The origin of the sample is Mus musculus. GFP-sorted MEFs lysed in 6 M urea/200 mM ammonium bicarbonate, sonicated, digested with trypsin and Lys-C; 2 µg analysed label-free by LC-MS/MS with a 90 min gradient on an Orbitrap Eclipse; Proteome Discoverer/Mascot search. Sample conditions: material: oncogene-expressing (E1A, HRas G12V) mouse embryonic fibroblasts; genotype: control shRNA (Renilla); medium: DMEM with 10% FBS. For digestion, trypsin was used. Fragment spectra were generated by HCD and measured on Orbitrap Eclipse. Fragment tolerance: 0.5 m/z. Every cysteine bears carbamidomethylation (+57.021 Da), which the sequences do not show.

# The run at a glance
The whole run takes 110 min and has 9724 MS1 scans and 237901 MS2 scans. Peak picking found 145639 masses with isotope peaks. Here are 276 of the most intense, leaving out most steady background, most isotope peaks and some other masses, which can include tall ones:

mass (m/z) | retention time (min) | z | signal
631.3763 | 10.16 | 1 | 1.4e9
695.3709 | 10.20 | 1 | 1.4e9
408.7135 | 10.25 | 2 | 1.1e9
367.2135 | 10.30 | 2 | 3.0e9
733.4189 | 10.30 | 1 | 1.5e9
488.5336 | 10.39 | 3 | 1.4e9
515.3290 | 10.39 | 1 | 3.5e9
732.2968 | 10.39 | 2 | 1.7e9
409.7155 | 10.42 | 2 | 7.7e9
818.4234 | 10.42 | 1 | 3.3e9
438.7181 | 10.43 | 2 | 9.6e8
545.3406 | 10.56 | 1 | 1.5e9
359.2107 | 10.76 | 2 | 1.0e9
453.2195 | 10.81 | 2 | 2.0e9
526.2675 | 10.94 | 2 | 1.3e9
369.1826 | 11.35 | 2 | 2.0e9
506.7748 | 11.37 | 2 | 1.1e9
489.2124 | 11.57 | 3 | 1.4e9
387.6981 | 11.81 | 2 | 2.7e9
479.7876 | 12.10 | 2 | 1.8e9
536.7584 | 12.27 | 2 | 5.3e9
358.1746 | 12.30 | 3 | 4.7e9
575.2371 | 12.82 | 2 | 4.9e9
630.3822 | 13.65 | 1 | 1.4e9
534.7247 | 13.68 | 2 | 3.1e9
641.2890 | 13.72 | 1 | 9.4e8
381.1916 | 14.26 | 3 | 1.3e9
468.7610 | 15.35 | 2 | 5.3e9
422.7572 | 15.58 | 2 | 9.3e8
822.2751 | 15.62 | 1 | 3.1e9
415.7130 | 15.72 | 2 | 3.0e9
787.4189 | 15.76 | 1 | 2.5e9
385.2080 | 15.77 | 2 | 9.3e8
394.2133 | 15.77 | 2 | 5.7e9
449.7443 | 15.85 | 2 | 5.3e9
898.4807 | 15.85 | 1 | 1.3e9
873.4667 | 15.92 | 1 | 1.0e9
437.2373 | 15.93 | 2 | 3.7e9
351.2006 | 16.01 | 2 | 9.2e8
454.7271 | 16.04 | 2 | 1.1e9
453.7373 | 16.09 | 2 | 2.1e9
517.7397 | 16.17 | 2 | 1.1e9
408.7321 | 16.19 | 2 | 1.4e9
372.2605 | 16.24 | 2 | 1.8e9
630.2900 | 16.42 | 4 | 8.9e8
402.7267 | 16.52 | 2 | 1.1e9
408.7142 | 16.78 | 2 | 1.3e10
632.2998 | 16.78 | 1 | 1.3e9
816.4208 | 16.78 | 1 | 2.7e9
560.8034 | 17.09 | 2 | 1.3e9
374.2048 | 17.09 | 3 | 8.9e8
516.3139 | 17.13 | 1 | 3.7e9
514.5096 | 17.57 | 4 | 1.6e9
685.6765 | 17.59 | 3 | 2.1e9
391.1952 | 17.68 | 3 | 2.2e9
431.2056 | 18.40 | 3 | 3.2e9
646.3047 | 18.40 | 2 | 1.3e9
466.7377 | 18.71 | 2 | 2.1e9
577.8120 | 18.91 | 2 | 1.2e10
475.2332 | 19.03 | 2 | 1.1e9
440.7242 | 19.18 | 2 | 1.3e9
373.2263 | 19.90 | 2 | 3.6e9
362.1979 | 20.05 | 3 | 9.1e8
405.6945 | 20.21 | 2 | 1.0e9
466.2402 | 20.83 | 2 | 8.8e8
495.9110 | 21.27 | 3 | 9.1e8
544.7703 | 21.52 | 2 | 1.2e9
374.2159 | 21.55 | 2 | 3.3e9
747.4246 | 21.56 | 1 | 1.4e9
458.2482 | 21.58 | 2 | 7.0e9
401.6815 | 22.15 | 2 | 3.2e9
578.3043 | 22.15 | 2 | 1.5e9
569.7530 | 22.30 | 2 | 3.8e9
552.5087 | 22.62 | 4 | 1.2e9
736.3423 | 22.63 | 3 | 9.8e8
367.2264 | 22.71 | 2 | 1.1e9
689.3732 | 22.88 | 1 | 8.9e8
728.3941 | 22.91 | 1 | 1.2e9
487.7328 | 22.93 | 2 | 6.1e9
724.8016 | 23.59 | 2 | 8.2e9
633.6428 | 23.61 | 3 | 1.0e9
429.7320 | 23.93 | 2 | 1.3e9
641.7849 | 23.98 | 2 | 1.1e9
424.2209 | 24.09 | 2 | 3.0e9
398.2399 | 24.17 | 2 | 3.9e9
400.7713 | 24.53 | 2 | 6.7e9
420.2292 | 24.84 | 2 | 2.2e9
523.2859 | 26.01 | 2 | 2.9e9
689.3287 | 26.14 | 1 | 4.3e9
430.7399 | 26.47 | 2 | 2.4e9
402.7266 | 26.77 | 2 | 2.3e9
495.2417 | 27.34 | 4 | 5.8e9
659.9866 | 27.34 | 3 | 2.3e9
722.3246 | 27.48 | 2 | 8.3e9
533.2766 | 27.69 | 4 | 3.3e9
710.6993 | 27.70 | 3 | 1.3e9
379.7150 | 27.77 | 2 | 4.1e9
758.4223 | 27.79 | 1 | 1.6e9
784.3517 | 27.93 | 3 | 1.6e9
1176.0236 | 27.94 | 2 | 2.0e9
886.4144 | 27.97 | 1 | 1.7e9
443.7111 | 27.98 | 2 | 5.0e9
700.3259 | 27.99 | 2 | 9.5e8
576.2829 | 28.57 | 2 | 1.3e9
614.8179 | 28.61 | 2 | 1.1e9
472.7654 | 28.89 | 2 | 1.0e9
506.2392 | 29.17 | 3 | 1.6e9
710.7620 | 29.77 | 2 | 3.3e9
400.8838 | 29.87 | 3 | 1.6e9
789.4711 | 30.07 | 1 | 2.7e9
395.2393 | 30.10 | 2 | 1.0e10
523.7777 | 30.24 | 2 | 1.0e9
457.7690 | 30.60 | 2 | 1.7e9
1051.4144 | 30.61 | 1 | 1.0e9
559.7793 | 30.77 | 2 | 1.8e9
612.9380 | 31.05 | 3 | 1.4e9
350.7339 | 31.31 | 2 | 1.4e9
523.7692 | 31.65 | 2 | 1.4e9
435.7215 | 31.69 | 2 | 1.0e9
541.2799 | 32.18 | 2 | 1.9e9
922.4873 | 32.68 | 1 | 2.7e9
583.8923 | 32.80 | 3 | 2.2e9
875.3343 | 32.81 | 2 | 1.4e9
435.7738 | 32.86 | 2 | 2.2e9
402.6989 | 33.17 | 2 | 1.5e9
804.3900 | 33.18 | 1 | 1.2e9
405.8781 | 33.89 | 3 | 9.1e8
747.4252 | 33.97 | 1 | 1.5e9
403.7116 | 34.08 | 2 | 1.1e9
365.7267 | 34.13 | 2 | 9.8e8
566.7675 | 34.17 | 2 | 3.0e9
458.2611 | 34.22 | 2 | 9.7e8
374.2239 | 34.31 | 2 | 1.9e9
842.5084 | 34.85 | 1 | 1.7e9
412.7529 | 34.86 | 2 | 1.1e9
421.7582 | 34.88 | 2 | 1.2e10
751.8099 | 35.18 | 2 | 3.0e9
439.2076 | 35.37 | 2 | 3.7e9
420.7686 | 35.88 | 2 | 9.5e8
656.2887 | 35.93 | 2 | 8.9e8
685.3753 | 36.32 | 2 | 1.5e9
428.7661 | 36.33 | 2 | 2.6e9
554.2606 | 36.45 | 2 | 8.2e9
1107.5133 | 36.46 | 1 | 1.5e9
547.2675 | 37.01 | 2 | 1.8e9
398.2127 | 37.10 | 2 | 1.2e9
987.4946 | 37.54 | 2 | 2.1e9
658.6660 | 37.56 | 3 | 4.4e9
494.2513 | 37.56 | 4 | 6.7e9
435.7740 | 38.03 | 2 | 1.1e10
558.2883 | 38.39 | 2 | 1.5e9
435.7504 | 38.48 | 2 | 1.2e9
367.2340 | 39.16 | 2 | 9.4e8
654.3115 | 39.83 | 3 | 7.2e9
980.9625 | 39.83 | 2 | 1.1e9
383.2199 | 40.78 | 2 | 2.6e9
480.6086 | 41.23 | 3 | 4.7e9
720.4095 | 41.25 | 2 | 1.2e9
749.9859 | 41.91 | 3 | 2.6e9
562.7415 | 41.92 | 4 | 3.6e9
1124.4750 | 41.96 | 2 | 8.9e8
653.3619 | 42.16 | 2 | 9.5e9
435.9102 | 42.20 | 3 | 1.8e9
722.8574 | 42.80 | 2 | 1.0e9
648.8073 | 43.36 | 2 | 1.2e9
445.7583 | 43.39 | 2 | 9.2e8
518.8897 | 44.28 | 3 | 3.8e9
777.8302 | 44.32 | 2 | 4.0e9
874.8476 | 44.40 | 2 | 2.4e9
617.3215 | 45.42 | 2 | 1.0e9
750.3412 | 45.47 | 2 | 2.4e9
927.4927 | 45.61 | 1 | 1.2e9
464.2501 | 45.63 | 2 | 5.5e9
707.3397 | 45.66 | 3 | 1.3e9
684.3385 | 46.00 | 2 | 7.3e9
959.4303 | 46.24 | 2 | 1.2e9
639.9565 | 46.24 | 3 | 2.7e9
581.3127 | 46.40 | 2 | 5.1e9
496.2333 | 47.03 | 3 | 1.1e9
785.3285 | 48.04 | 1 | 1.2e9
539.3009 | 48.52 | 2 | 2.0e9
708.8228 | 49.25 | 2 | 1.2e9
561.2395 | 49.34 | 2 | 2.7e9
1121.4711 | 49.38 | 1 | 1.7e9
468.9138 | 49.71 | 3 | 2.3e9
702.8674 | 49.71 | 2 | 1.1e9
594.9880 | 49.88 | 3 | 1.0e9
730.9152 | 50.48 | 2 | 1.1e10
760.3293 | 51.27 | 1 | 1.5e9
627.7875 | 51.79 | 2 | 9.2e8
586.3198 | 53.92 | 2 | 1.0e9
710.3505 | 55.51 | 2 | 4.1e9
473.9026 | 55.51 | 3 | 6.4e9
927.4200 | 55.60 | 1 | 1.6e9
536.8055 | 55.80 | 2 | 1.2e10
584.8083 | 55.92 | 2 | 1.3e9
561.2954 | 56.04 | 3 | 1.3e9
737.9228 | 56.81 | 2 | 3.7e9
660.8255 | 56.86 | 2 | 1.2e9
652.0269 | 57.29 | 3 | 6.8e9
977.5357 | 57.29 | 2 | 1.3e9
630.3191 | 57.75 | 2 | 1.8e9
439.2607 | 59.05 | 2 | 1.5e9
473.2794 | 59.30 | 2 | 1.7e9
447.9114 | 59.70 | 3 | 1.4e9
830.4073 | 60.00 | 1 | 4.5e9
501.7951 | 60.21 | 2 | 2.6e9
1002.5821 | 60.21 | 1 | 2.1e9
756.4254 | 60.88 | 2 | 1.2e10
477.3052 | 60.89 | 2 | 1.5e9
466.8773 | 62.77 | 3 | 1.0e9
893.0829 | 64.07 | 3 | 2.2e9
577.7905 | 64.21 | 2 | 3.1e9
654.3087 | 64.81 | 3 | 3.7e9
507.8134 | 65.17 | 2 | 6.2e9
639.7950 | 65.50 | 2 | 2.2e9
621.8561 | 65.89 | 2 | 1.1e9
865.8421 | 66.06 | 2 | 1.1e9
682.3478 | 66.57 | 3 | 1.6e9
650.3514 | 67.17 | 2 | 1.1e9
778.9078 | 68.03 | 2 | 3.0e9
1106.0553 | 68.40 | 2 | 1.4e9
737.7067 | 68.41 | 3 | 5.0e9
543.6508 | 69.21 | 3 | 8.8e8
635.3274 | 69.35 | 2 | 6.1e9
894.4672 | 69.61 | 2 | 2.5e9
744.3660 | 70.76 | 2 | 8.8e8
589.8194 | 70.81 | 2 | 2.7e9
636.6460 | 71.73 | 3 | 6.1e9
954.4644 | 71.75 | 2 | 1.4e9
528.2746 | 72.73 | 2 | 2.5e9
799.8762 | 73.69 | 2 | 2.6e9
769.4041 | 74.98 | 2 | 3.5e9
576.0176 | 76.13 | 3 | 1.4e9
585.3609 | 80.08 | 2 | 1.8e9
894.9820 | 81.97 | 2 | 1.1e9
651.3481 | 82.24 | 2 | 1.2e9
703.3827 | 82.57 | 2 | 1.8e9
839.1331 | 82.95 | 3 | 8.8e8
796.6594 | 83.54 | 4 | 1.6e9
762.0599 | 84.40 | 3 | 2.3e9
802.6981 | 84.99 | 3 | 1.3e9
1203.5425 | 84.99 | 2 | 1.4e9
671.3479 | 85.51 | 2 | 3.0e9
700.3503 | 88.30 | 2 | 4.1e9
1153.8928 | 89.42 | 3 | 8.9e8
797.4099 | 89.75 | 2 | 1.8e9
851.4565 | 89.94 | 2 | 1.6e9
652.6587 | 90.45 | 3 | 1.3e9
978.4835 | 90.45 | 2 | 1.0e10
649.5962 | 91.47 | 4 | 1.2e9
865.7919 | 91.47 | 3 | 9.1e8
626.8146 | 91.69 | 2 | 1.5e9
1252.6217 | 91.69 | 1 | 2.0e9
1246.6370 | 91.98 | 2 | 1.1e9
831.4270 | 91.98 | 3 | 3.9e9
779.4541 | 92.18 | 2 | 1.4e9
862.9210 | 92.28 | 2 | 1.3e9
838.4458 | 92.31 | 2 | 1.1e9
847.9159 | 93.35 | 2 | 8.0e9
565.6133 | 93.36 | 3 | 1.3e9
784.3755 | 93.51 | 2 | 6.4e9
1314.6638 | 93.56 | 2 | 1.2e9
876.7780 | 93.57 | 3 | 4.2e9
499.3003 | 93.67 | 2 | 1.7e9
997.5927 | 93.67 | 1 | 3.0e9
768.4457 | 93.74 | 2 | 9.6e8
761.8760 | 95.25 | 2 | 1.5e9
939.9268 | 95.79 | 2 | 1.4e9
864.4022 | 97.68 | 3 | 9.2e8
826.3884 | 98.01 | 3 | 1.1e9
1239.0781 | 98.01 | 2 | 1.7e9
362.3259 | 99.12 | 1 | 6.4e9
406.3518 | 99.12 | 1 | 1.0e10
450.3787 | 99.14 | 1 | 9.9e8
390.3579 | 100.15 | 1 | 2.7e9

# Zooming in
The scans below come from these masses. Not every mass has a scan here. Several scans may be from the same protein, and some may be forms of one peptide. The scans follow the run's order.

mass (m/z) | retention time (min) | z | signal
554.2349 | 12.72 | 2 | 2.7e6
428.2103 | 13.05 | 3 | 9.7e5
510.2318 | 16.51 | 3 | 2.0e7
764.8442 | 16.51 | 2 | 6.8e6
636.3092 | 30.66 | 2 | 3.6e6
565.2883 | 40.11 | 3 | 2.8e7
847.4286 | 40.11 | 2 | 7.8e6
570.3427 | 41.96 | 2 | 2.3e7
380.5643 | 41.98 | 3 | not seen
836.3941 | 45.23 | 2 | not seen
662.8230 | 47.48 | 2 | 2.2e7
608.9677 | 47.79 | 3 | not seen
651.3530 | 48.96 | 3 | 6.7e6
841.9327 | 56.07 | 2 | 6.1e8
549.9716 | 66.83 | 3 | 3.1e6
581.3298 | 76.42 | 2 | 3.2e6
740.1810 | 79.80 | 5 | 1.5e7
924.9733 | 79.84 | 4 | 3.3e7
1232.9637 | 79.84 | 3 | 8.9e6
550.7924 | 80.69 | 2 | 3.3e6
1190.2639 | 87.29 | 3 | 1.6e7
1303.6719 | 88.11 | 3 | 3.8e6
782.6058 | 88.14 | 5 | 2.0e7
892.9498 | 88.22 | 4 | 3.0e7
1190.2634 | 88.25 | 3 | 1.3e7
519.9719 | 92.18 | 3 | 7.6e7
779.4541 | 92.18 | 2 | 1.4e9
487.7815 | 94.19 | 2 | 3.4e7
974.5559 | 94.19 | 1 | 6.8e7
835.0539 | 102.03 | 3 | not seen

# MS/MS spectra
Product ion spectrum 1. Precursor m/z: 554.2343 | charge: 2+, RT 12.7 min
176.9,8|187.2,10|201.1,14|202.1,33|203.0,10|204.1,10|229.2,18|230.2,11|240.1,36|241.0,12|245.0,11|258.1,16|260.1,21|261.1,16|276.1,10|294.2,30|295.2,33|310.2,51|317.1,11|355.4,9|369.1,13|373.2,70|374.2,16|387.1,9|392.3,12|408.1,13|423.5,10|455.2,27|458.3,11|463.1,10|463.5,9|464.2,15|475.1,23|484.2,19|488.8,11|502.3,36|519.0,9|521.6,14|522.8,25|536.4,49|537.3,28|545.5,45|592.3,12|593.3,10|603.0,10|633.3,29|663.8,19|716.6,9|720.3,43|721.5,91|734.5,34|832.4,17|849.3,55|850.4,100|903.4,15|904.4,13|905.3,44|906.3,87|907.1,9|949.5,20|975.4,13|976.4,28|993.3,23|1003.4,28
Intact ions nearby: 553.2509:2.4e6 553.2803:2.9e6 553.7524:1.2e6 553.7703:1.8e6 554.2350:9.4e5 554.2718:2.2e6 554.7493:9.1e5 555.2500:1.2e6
Assigned peaks:
y2 +EK: 276.1
y3 +P: 373.2
y4 +E: 502.3
y5 +M: 633.3
y5 2+: 317.1
y6 +T: 734.5
y7 +D: 849.3
y8 +G: 906.3
y9 +S: 993.3
b2 +NS: 202.1
b5 +GDT: 475.1
y2-H2O: 258.1
y4-H2O: 484.2
y9-H2O: 975.4
b8 or y7-NH3: 832.4
precursor-H2O 2+: 545.5
Proposed sequence: NSGDTMEPEK - high, 99%

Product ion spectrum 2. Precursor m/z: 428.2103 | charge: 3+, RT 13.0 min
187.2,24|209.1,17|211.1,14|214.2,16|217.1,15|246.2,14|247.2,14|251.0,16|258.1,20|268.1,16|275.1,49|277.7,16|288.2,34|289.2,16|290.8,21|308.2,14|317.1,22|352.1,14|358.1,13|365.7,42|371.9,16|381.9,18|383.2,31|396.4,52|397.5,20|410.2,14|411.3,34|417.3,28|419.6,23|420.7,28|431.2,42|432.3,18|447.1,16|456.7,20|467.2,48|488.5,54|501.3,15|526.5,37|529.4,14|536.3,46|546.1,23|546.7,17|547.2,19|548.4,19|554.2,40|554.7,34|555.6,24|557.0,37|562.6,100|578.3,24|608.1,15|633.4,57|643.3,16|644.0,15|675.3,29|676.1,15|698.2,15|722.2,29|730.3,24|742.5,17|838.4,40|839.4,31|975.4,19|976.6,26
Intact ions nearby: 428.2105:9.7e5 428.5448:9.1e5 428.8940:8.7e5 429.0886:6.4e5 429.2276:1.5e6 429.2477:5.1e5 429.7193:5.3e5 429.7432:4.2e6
Assigned peaks:
y2 +LR: 288.2
y3 +E: 417.3
y5 +EE: 675.3
y6 +Y: 838.4
y6 2+: 419.6
y7 +H: 975.4
y7 2+: 488.5
y8 2+ +H: 557.0
b3 +AVH: 308.2
b9 2+: 554.7
y4 or b9-H2O 2+: 546.1
Proposed sequence: AVHHYEEELR - high, 99%

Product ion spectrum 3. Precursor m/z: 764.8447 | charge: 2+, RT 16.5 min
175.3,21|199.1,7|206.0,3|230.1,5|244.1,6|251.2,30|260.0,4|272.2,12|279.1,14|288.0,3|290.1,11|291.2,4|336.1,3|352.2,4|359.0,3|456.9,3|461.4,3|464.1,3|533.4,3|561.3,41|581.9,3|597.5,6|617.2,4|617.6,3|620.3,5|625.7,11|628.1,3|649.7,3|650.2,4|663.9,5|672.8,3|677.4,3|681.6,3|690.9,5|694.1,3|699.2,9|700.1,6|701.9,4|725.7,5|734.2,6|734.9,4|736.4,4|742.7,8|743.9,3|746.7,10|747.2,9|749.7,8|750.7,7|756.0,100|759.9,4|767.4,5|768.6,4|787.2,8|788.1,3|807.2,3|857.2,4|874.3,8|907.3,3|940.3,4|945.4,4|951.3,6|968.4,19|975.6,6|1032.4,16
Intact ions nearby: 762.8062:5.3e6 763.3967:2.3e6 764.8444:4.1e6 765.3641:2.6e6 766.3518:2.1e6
Assigned peaks:
y2 +N[Deamidated]R: 290.1
y4 +SS: 464.1
y5 +P: 561.3
y13 2+: 625.7
y14 2+ +F: 699.2
b2 +MF: 279.1
b3 +G: 336.1
b10: 968.4
y2-H2O: 272.2
y8-NH3: 874.3
y10-NH3: 1032.4
b10-NH3: 951.3
a2: 251.2
precursor-H2O 2+: 756.0
Proposed sequence: MFGGSGTSSRPSSN[Deamidated]R - fairly high, 95%

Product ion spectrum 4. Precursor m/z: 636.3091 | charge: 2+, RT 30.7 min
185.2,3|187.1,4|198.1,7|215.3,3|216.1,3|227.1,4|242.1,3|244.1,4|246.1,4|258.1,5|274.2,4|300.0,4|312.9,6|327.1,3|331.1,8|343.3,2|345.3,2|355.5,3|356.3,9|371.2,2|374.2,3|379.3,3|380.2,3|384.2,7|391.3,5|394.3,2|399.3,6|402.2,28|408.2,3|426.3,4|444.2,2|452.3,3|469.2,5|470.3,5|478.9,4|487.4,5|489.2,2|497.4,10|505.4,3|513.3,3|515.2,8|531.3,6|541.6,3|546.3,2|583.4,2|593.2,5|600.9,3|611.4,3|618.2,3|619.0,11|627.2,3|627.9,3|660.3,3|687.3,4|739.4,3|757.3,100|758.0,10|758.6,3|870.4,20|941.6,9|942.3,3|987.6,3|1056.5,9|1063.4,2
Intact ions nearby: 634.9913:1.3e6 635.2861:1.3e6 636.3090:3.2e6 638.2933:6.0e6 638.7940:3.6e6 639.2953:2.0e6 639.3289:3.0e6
Assigned peaks:
y5: 531.3
y6 +E: 660.3
y7 +P: 757.3
y8 +L: 870.4
y9 +A: 941.6
y10 +D: 1056.5
b3 +GSA: 216.1
b4 +D: 331.1
b6 +AL: 515.2
y5-H2O: 513.3
y7-H2O: 739.4
b3-H2O: 198.1
b6-H2O: 497.4
a5: 374.2
y4 or b5: 402.2
Proposed sequence: GSADALPEEPSAK - high, 99%

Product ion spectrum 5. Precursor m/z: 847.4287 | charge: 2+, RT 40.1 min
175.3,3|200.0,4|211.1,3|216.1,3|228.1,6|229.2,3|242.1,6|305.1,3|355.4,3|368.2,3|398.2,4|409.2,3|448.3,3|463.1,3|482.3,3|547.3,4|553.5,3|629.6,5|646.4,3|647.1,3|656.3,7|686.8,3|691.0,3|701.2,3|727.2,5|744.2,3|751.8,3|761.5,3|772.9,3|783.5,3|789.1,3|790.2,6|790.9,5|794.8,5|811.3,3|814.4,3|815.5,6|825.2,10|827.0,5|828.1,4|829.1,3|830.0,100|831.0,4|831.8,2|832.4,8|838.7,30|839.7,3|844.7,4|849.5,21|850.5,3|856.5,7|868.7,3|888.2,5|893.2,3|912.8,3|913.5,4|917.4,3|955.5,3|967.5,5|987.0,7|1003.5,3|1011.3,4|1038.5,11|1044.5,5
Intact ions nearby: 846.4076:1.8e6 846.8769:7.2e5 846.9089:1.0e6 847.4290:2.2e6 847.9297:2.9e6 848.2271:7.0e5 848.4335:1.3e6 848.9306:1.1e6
Assigned peaks:
y3 +SFR: 409.2
y8: 967.5
y9 +A: 1038.5
b2 +LQ: 242.1
b3 +R: 398.2
b5 +EE: 656.3
b7 +AE: 856.5
b9 +ST: 1044.5
y2-NH3: 305.1
precursor-H2O 2+: 838.7
Proposed sequence: LQREEAESTLQSFR - high, 99%

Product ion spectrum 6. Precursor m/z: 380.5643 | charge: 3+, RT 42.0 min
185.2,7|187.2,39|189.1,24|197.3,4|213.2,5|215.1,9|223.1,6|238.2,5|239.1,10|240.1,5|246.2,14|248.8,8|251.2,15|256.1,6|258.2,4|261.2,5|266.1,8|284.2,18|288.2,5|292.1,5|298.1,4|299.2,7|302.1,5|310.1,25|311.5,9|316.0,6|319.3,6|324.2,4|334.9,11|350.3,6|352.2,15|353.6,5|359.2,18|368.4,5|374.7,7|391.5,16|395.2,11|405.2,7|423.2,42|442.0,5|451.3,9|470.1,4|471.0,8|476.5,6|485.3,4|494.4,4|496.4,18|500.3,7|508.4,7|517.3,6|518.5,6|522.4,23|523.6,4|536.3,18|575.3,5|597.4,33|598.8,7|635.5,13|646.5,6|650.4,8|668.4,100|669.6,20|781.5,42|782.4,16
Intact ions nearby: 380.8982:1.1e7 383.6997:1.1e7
Assigned peaks:
y2 +VK: 246.2
y4 +HL: 496.4
y5 +T: 597.4
y5 2+: 299.2
y6 +A: 668.4
y6 2+: 334.9
y9 2+ +STI: 485.3
b3 +GLS: 258.2
b4 or y3: 359.2
y7 2+ or b8 2+: 391.5
y7 or b8: 781.5
y6 13C: 669.6
Proposed sequence: GLSTIATHLVK - high, 99%

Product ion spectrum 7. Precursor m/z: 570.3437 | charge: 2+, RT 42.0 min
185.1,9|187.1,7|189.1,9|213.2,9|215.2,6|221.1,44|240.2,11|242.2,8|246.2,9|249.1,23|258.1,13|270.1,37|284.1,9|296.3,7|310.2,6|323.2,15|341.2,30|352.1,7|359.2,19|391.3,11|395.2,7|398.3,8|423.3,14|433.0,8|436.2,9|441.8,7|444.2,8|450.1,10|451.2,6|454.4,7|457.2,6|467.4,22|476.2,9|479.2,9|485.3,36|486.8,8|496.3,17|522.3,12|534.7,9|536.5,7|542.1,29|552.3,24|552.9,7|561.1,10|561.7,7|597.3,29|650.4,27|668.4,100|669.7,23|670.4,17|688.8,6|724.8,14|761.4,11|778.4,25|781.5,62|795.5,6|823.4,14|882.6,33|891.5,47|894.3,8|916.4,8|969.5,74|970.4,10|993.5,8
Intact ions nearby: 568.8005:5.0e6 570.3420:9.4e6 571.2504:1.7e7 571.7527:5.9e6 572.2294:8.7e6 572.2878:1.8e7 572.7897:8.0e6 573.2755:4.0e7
The same neutral mass as scan 6, in a different charge state and at about the same time. Recurring here: scan 6's b3, y2, y4, y5, y6 and y9 2+.
Assigned peaks:
y2 +VK: 246.2
y4 +HL: 496.3
y5 +T: 597.3
y6 +A: 668.4
y7 +I: 781.5
y8 +T: 882.6
y8 2+: 441.8
y9 +S: 969.5
y9 2+: 485.3
y10 2+ +L: 542.1
b3 +GLS: 258.1
b9: 894.3
b10 +V: 993.5
y6-H2O: 650.4
b3-H2O: 240.2
b4-H2O: 341.2
b5-H2O: 454.4
a5: 444.2
b4 or y3: 359.2
y7 2+ or b8 2+: 391.3
y9 13C: 970.4
Proposed sequence: GLSTIATHLVK - high, 99%

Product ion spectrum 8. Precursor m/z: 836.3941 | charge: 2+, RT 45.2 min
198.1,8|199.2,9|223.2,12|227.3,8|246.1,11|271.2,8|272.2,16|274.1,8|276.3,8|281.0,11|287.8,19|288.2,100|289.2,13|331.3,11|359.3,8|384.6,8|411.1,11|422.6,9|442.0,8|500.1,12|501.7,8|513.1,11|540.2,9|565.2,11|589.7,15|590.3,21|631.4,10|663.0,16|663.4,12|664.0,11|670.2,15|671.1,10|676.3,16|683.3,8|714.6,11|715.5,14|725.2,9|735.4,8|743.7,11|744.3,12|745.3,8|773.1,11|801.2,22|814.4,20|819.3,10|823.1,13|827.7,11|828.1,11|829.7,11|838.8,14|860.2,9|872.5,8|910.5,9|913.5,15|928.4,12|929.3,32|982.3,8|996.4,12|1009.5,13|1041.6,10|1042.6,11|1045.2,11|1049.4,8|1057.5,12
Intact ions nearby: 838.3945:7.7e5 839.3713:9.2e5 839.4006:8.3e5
Assigned peaks:
y2 +IR: 288.2
y4 +PD: 500.1
y5 +Y: 663.4
y7 +QH: 928.4
y8 +I: 1041.6
y9 2+ +H: 589.7
b4: 631.4
b5 +I: 744.3
b6 +Q: 872.5
b7 +H: 1009.5
y2-NH3: 271.2
y7-H2O: 910.5
precursor-H2O 2+: 827.7
Proposed sequence: WFCHIQHYPDIR - high, 99%

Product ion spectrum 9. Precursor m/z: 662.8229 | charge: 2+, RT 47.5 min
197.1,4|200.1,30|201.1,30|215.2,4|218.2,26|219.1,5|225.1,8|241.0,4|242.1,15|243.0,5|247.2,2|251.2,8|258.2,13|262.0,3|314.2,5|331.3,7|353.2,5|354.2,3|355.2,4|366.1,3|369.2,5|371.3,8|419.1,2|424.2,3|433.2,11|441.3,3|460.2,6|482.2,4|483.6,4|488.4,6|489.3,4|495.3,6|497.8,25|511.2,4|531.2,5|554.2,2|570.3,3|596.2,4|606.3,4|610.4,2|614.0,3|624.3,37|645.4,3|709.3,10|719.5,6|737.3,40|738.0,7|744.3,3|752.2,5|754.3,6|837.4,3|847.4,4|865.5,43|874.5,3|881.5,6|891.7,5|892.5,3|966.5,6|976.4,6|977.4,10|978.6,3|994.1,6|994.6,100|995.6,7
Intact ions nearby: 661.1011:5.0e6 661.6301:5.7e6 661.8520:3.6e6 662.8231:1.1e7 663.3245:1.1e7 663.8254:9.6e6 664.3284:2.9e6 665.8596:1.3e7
Assigned peaks:
y2 +QA: 218.2
y3 +L: 331.3
b2 +LH: 251.2
b4 +DE: 495.3
b5 +E: 624.3
b6 +I: 737.3
b7 +Q: 865.5
b7 2+: 433.2
b8 +E: 994.6
b8 2+: 497.8
y2-H2O: 200.1
y2-NH3: 201.1
y3-NH3: 314.2
y5-H2O: 570.3
b6-H2O: 719.5
b7-H2O: 847.4
b8-H2O: 976.4
b8-NH3: 977.4
a6: 709.3
a8: 966.5
b8-NH3 13C: 978.6
b8 13C: 995.6
Proposed sequence: LHDEEIQELQA - high, 99%

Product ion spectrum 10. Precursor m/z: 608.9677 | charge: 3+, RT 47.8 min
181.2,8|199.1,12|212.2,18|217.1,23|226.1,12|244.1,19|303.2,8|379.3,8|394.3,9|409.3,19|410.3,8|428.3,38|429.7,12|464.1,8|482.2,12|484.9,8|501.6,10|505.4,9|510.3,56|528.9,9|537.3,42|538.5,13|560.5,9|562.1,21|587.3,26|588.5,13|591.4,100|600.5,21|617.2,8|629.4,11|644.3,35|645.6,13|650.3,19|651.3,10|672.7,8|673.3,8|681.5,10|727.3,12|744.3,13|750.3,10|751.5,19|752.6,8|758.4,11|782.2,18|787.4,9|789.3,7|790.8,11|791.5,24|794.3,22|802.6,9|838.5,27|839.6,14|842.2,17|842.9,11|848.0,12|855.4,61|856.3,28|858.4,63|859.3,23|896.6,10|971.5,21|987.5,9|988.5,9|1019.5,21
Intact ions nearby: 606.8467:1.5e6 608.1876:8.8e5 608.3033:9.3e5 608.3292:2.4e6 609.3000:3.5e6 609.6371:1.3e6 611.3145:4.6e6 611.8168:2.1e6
Compared with scan 5, this peptide measures about 131.04 Da heavier. Recurring here: scan 5's y3. Moved by the same mass: scan 5's b5 to 787.4 (b6 here), b7 to 987.5 (b8 here).
Assigned peaks:
y3 +SFR: 409.3
y4 +Q: 537.3
y5 +L: 650.3
y6 +T: 751.5
y7 +S: 838.5
b6: 787.4
b6 2+: 394.3
b7 +A: 858.4
b8 +E: 987.5
b11 2+ +STL: 644.3
b9-H2O 2+: 528.9
a2: 217.1
y5 13C: 651.3
y7 13C: 839.6
b7 13C: 859.3
Proposed sequence: MLQREEAESTLQSFR - high, 99%

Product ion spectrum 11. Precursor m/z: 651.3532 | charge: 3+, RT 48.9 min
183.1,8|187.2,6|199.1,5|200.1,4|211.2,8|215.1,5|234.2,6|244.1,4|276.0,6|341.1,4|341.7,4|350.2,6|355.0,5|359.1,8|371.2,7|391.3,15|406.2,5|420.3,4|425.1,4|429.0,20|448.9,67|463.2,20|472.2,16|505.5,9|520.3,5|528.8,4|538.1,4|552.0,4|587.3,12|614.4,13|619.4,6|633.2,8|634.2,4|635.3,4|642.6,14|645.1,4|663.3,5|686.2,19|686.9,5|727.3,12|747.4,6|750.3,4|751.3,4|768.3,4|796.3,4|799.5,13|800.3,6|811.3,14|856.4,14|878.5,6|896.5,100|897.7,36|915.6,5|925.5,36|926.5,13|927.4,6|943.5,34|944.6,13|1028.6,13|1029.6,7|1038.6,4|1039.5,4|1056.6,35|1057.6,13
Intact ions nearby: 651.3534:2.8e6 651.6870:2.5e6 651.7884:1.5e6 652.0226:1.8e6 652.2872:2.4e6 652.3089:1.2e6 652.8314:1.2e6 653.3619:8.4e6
Assigned peaks:
y2 +SK: 234.2
y5 +DTH: 587.3
y6 +V: 686.2
y7 +L: 799.5
y8 +P: 896.5
y8 2+: 448.9
y9 2+ +L: 505.5
b5: 614.4
b7 +LE: 856.4
b7 2+: 429.0
b8 +S: 943.5
b9 +L: 1056.6
b9 2+: 528.8
y8-H2O: 878.5
b8-H2O: 925.5
b8-H2O 2+: 463.2
y4 or b8 2+: 472.2
b6 or y13 2+: 727.3
y7 13C: 800.3
b8-H2O 13C: 926.5
b8 13C: 944.6
b9 13C: 1057.6
Proposed sequence: LRETNLESLPLVDTHSK - high, 99%

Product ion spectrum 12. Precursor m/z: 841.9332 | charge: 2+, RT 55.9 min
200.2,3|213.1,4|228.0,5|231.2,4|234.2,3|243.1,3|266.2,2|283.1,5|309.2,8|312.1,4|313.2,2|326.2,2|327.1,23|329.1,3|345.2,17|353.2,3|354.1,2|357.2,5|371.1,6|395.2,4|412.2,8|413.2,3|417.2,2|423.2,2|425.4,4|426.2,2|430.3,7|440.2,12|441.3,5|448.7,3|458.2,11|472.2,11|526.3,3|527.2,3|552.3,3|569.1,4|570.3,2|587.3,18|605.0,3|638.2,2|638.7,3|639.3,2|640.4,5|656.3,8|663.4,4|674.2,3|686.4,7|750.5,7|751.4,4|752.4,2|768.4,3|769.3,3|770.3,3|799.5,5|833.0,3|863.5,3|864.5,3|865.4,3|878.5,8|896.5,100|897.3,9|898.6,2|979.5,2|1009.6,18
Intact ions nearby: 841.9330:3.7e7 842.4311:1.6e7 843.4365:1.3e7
Compared with scan 11, this peptide measures about 269.19 Da lighter. Recurring here: that scan's y2, y6, y7 and y8. Moved by the same mass: that scan's b5 to 345.2 (b3 here).
Assigned peaks:
y2 +SK: 234.2
y4 +TH: 472.2
y6 +VD: 686.4
y7 +L: 799.5
y8 +P: 896.5
y9 +L: 1009.6
b2 +ET: 231.2
b3 +N: 345.2
b4 +L: 458.2
y8-H2O: 878.5
b2-H2O: 213.1
b3-H2O: 327.1
b4-H2O: 440.2
b6-H2O: 656.3
b7-NH3: 770.3
b9-H2O: 979.5
a4: 430.3
y5 or b5: 587.3
Proposed sequence: ETNLESLPLVDTHSK - high, 99%

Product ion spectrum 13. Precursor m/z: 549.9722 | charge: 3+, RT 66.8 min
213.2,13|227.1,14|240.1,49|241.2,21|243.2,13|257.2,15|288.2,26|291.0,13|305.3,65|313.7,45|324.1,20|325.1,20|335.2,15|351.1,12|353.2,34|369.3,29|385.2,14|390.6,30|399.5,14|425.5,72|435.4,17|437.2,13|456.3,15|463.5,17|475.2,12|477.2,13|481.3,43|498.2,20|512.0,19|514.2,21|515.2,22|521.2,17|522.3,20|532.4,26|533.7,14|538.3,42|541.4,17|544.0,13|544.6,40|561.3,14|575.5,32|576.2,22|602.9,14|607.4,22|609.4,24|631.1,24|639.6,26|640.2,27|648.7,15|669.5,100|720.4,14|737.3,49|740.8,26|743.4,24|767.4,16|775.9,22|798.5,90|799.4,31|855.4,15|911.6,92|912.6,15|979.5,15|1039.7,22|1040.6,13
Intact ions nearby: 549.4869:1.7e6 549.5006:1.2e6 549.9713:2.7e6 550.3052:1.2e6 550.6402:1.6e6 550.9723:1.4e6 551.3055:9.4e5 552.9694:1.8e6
Assigned peaks:
y2 +LR: 288.2
y3 2+ +H: 213.2
y4 +I: 538.3
y5 +M: 669.5
y6 +E: 798.5
y7 +L: 911.6
y7 2+: 456.3
y8 +Q: 1039.7
y10 2+ +QQ: 648.7
y12 2+ +AL: 740.8
y13 2+ +A: 775.9
b3 +PAA: 240.1
b4 +L: 353.2
b5 +Q: 481.3
b6 +Q: 609.4
b7 2+ +Q: 369.3
b9 +LE: 979.5
b4-H2O or y5 2+: 335.2
y3 or b8 2+: 425.5
b7 or b13 2+: 737.3
y6 13C: 799.4
y7 13C: 912.6
y8 13C: 1040.6
Proposed sequence: PAALQQQLEMIHLR - high, 99%

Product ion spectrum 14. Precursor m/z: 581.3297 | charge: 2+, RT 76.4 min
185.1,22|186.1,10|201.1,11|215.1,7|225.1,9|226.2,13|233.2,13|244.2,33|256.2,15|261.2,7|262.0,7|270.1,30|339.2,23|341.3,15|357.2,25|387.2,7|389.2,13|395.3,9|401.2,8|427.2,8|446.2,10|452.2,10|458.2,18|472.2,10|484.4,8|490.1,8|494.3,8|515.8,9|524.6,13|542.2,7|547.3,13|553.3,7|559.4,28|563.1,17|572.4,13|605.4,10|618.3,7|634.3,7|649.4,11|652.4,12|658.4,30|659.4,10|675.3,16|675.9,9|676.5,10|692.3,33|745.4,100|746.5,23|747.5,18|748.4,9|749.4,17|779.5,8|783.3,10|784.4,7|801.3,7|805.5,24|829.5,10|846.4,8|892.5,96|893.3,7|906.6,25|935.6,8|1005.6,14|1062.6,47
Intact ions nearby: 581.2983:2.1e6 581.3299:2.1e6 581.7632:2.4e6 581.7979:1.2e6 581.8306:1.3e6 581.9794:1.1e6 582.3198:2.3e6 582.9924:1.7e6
Assigned peaks:
y2 +PK: 244.2
y3 +L: 357.2
y4 +D: 472.2
y5 +S: 559.4
y6 +V: 658.4
y7 +S: 745.4
y8 +F: 892.5
y9 +L: 1005.6
y10 +G: 1062.6
b3 +VGL: 270.1
b8: 805.5
y2-H2O: 226.2
y3-H2O: 339.2
y5-NH3: 542.2
a4: 389.2
precursor-H2O 2+: 572.4
y6 13C: 659.4
y7 13C: 746.5
y8 13C: 893.3
Proposed sequence: VGLFSVSDLPK - high, 99%

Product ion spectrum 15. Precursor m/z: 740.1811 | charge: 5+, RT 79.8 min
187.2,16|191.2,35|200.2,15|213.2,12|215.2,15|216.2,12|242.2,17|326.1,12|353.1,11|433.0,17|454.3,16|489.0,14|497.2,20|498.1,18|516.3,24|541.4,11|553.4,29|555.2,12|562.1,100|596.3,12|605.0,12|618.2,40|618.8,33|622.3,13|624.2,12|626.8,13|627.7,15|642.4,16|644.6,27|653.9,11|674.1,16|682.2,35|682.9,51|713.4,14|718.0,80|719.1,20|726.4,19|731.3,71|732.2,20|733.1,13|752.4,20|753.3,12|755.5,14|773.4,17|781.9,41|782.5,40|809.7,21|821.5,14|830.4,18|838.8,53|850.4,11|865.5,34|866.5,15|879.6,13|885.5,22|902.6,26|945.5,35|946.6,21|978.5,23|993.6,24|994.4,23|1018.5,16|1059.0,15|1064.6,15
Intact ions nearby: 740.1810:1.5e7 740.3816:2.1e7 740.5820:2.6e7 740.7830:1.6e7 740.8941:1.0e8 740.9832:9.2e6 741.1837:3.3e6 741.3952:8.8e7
Assigned peaks:
y2 +TA: 191.2
y5 +PDL: 516.3
y7 +SK: 731.3
y8 +V: 830.4
y9 +D: 945.5
b2 +KL: 242.2
b6: 752.4
b7 +I: 865.5
b8 +Q: 993.6
b9 2+ +E: 562.1
b10 2+ +L: 618.2
b12 2+ +QA: 718.0
b13 2+ +Q: 781.9
b14 2+ +I: 838.8
y7-H2O: 713.4
y7 13C: 732.2
b6 13C: 753.3
b7 13C: 866.5
y9 13C: 946.6
Proposed sequence: KLHDEEIQELQAQIQEQHVQIDVDVSKPDLTA - high, 99%

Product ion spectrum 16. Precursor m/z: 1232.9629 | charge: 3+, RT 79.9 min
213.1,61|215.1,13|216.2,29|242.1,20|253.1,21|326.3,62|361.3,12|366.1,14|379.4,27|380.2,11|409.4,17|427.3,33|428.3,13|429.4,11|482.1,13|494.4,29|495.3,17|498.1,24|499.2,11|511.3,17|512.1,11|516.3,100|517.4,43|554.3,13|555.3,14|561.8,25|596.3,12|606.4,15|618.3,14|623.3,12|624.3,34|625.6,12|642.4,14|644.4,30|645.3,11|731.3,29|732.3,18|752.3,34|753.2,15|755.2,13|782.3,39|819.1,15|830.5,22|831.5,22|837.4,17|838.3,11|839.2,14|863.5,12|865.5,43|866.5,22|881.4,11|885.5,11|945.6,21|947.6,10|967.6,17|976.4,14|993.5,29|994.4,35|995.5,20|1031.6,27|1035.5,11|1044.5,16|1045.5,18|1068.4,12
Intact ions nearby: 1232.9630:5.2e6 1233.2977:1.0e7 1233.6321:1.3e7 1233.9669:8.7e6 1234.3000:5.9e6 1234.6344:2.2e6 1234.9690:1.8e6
Same neutral mass as scan 15, at another charge and at about the same time. Recurring here: that scan's b8, b9 2+, b10 2+, b13 2+, y5, y7, y8 and y9.
Assigned peaks:
y5: 516.3
y6 +K: 644.4
y7 +S: 731.3
y8 +V: 830.5
y9 +D: 945.6
y10 +V: 1044.5
y15 2+: 819.1
y17 2+ +EQ: 947.6
y19 2+ +IQ: 1068.4
b2 +KL: 242.1
b3 +H: 379.4
b4 +D: 494.4
b5 +E: 623.3
b6 +E: 752.3
b7 +I: 865.5
b8 +Q: 993.5
b9 2+ +E: 561.8
b10 2+ +L: 618.3
b13 2+ +QAQ: 782.3
b3-H2O: 361.3
b5-NH3: 606.4
y5 13C: 517.4
y6 13C: 645.3
b6 13C: 753.2
b7 13C: 866.5
Proposed sequence: KLHDEEIQELQAQIQEQHVQIDVDVSKPDLTA - high, 99%

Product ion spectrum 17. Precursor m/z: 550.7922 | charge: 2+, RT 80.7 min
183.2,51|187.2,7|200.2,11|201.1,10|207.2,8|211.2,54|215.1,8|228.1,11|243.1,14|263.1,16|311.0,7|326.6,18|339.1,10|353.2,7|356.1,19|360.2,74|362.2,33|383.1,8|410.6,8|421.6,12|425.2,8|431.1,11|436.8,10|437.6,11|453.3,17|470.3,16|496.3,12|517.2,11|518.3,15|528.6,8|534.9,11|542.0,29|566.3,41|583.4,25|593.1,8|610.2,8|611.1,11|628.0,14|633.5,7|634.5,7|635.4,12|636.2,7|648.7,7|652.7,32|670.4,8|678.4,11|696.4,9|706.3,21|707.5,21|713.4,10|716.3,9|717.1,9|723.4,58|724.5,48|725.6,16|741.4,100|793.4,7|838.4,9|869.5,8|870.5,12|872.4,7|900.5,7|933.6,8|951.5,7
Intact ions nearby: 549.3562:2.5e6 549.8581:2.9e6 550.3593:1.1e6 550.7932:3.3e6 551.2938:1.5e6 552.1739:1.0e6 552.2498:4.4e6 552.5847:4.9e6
Assigned peaks:
y2 +IM: 263.1
y3 +P: 360.2
y4 +A: 431.1
y5 +S: 518.3
b2 +QN: 243.1
b3 +I: 356.1
b4 +N: 470.3
b5 +L: 583.4
b6 +S: 670.4
b7 +A: 741.4
b8 +P: 838.4
b9 +I: 951.5
b3-NH3: 339.1
b5-NH3: 566.3
b7-H2O: 723.4
b9-H2O: 933.6
a2: 215.1
a7: 713.4
precursor-H2O 2+: 542.0
Proposed sequence: QNINLSAPIM - high, 99%

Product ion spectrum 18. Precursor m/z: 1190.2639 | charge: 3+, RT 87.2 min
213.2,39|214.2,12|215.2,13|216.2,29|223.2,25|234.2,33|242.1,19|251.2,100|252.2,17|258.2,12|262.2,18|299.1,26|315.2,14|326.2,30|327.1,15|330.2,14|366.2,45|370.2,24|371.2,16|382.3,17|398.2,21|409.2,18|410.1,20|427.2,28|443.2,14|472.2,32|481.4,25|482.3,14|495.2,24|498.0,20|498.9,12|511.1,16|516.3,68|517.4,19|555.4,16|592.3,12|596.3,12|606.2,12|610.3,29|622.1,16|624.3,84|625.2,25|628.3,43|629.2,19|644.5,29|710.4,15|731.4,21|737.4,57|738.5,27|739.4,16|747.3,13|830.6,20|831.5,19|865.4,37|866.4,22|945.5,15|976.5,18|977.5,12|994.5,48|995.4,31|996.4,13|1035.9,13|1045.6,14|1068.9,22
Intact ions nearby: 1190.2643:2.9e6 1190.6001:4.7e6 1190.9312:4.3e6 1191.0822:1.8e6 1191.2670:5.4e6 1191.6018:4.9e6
Compared with scan 16, the neutral mass is about 128.10 Da lighter. Shared peaks include scan 16's y5, y6, y7, y8 and y9. Moved by the same mass: that scan's b3 to 251.2 (b2 here), b4 to 366.2 (b3 here), b5 to 495.2 (b4 here), b6 to 624.3 (b5 here), b7 to 737.4 (b6 here).
Assigned peaks:
y5: 516.3
y6 +K: 644.5
y7 +S: 731.4
y8 +V: 830.6
y9 +D: 945.5
b2 +LH: 251.2
b3 +D: 366.2
b4 +E: 495.2
b5 +E: 624.3
b6 +I: 737.4
b7 +Q: 865.4
b8 +E: 994.5
b8 2+: 498.0
b17 2+: 1035.9
b8-H2O: 976.5
a2: 223.2
a5: 596.3
y5 13C: 517.4
b5 13C: 625.2
b6 13C: 738.5
b7 13C: 866.4
b8-H2O 13C: 977.5
b8 13C: 995.4
Proposed sequence: LHDEEIQELQAQIQEQHVQIDVDVSKPDLTA - fairly high, 90%

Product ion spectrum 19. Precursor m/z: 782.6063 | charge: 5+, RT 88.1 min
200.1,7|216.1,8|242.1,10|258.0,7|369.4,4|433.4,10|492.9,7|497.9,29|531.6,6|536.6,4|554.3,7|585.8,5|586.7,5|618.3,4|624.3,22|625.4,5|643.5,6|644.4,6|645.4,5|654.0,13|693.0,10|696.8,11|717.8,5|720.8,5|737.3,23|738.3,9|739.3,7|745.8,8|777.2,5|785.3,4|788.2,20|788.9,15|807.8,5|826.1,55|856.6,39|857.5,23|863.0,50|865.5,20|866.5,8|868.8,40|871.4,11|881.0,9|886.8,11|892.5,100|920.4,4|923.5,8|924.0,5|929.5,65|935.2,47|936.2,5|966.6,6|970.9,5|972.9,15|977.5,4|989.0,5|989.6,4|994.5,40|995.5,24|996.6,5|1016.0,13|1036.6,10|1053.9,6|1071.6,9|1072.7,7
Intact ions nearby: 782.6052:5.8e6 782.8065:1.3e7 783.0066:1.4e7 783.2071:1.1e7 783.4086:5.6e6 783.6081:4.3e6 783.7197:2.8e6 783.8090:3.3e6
Compared with scan 18, the neutral mass is about 340.23 Da heavier. Shared peaks include that scan's b5, b6, b7, b8 and b8 2+. Shifted by that mass: that scan's y5 to 856.6 (y8 here), y7 to 1071.6 (y10 here).
Assigned peaks:
y6: 644.4
y8 +PD: 856.6
y9 2+ +K: 492.9
y10 +S: 1071.6
y12 2+ +DV: 643.5
y13 2+ +V: 693.0
y18 2+: 989.0
y20 3+ +EQ: 745.8
y21 3+ +Q: 788.2
y22 3+ +I: 826.1
y23 3+ +Q: 868.8
y24 3+ +A: 892.5
y25 3+ +Q: 935.2
y26 3+ +L: 972.9
y27 3+ +E: 1016.0
b5: 624.3
b6 +I: 737.3
b6 2+: 369.4
b7 +Q: 865.5
b7 2+: 433.4
b8 +E: 994.5
b8 2+: 497.9
b9 2+ +L: 554.3
b10 2+ +Q: 618.3
b8-NH3: 977.5
b5 13C: 625.4
b6 13C: 738.3
y8 13C: 857.5
b7 13C: 866.5
b8 13C: 995.5
y10 13C: 1072.7
Proposed sequence: LHDEEIQELQAQIQEQHVQIDVDVSKPDLTAALR - high, 99%

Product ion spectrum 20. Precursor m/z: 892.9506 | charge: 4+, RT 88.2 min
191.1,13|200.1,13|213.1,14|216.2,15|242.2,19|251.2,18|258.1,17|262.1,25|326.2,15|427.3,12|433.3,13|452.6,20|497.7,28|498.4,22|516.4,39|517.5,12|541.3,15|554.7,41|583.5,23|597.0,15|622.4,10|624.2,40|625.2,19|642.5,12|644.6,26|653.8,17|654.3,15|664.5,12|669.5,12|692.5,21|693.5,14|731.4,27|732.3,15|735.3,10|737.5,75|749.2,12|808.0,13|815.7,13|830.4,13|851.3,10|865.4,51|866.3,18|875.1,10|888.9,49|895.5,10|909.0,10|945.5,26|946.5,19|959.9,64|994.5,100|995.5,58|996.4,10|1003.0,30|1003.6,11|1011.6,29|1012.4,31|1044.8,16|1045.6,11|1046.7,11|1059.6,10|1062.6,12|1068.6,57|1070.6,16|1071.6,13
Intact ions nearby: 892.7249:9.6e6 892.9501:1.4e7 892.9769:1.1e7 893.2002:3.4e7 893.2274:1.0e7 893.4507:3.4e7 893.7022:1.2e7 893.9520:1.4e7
Same neutral mass as scan 18, in a different charge state. The peaks in common include that scan's b6, b7, b8, b8 2+, y5, y7, y8 and y9.
Assigned peaks:
y2 +TA: 191.1
y5 +PDL: 516.4
y7 +SK: 731.4
y8 +V: 830.4
y9 +D: 945.5
y10 +V: 1044.8
y18 2+: 1011.6
b2 +LH: 251.2
b5 +DEE: 624.2
b6 +I: 737.5
b7 +Q: 865.4
b7 2+: 433.3
b8 +E: 994.5
b8 2+: 497.7
b9 2+ +L: 554.7
y5 13C: 517.5
b5 13C: 625.2
y7 13C: 732.3
b7 13C: 866.3
y9 13C: 946.5
b8 13C: 995.5
y10 13C: 1045.6
Proposed sequence: LHDEEIQELQAQIQEQHVQIDVDVSKPDLTA - high, 99%

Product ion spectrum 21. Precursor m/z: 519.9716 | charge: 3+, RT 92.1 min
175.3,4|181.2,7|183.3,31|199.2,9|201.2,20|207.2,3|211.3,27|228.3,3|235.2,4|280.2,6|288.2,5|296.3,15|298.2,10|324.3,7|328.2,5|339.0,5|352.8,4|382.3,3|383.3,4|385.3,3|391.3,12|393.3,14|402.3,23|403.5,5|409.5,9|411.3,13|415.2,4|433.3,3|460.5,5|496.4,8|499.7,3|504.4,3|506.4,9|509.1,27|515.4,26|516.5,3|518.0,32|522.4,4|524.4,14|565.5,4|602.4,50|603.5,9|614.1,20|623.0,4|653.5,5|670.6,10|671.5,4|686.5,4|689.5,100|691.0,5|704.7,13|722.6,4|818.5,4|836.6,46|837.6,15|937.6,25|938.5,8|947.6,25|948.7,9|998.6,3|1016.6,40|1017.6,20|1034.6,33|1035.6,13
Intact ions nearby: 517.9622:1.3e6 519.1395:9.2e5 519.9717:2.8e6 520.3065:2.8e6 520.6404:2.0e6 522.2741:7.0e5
Assigned peaks:
y1 +R: 175.3
y2 +L: 288.2
y3 +N: 402.3
y4 +L: 515.4
y5 +S: 602.4
y6 +S: 689.5
y7 +F: 836.6
y8 +T: 937.6
y9 +P: 1034.6
y9 2+: 518.0
y11 2+ +PL: 623.0
b2 +IS: 201.2
b4 +LP: 411.3
b5 +L: 524.4
b7 +PT: 722.6
b10 2+ +FSS: 522.4
y3-NH3: 385.3
y7-H2O: 818.5
y9-H2O 2+: 509.1
y11-H2O 2+: 614.1
y12-H2O 2+: 670.6
b2-H2O: 183.3
b3-H2O: 296.3
b4-H2O: 393.3
b5-H2O: 506.4
b7-H2O 2+: 352.8
a4: 383.3
a5: 496.4
y4 13C: 516.5
y5 13C: 603.5
y7 13C: 837.6
y8 13C: 938.5
y9 13C: 1035.6
Proposed sequence: ISLPLPTFSSLNLR - high, 99%

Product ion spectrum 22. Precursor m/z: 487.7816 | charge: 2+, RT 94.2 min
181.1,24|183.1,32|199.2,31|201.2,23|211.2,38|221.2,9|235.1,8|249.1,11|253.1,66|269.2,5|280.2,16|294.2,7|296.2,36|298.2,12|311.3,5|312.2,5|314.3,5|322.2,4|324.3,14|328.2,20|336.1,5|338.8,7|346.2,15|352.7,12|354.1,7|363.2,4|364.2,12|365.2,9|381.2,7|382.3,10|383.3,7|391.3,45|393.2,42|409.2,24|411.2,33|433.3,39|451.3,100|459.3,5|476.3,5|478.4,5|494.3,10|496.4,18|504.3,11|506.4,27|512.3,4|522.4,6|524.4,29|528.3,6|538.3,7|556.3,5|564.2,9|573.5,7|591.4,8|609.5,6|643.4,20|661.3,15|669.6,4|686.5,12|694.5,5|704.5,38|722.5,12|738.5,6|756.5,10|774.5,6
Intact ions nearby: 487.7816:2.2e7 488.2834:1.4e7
Compared with scan 21, this peptide measures about 583.34 Da lighter. Recurring here: that scan's b2, b4, b5 and b7. Moved by the same mass: that scan's y7 to 253.1 (y2 here), y8 to 354.1 (y3 here), y9 to 451.3 (y4 here).
Assigned peaks:
y2 +FS: 253.1
y3 +T: 354.1
y4 +P: 451.3
y5 +L: 564.2
y6 +P: 661.3
y7 +L: 774.5
b2 +IS: 201.2
b3 +L: 314.3
b4 +P: 411.2
b5 +L: 524.4
b7 +PT: 722.5
y3-H2O: 336.1
y6-H2O: 643.4
b2-H2O: 183.1
b3-H2O: 296.2
b4-H2O: 393.2
b5-H2O: 506.4
a5: 496.4
Proposed sequence: ISLPLPTFS - high, 99%

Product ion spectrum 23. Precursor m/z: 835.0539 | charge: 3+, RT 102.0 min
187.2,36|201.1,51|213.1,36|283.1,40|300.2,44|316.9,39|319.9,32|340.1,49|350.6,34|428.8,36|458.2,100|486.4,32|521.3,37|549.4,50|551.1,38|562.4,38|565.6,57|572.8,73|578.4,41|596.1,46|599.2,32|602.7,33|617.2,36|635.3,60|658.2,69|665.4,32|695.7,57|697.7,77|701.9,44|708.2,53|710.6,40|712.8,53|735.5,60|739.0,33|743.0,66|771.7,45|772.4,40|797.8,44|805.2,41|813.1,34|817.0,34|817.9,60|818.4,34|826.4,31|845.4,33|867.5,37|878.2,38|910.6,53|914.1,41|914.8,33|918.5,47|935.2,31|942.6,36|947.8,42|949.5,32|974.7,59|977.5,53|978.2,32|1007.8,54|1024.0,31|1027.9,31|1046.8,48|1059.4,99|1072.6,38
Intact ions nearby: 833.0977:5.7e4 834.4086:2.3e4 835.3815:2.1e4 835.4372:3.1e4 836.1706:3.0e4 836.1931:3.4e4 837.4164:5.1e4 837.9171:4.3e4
Assigned peaks: no ion series assigned
Proposed sequence: not identified

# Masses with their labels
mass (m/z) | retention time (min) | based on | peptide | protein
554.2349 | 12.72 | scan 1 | NSGDTMEPEK | Dnaaf5
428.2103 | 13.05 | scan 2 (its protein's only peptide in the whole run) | AVHHYEEELR | Tonsl (rests on one peptide)
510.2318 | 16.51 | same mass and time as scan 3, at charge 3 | MFGGSGTSSRPSSN[Deamidated]R | Vim
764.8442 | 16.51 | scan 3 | MFGGSGTSSRPSSN[Deamidated]R | Vim
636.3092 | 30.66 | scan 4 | GSADALPEEPSAK | Usp14
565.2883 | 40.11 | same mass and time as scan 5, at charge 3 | LQREEAESTLQSFR | Vim
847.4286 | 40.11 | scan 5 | LQREEAESTLQSFR | Vim
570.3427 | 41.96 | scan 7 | GLSTIATHLVK | Eef1e1
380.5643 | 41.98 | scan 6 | GLSTIATHLVK | Eef1e1
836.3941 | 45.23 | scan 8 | WFCHIQHYPDIR | Eef1e1
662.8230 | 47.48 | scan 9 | LHDEEIQELQA | Vim
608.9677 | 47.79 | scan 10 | MLQREEAESTLQSFR | Vim
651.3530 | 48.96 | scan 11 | LRETNLESLPLVDTHSK | Vim
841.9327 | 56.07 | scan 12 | ETNLESLPLVDTHSK | Vim
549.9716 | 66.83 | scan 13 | PAALQQQLEMIHLR | Commd10
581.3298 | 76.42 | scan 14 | VGLFSVSDLPK | Anp32b
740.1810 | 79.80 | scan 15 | KLHDEEIQELQAQIQEQHVQIDVDVSKPDLTA | Vim
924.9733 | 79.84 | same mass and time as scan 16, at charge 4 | KLHDEEIQELQAQIQEQHVQIDVDVSKPDLTA | Vim
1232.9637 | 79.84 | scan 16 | KLHDEEIQELQAQIQEQHVQIDVDVSKPDLTA | Vim
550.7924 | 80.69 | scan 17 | QNINLSAPIM | Mcm6
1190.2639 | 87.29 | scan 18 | LHDEEIQELQAQIQEQHVQIDVDVSKPDLTA | Vim
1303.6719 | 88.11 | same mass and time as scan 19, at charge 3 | LHDEEIQELQAQIQEQHVQIDVDVSKPDLTAALR | Vim
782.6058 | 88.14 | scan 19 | LHDEEIQELQAQIQEQHVQIDVDVSKPDLTAALR | Vim
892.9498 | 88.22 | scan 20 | LHDEEIQELQAQIQEQHVQIDVDVSKPDLTA | Vim
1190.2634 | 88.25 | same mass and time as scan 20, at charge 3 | LHDEEIQELQAQIQEQHVQIDVDVSKPDLTA | Vim
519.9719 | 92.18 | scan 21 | ISLPLPTFSSLNLR | Vim
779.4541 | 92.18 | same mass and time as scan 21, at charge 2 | ISLPLPTFSSLNLR | Vim
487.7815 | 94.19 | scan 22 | ISLPLPTFS | Vim
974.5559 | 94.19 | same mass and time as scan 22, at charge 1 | ISLPLPTFS | Vim
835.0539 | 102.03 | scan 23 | unknown | -

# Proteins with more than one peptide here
- Scans 3, 5, 9, 10, 11, 12, 15, 16, 18, 19, 20, 21 and 22: 11 peptides of Vimentin (Vim, P20152). These scans cover residues 14-28, 193-207, 236-270 and 411-439 of its 466 residues.
- Scans 6, 7 and 8: 2 peptides of Eukaryotic translation elongation factor 1 epsilon-1 (Eef1e1, Q9D1M4). These scans cover residues 43-53 and 145-156 of its 174 residues.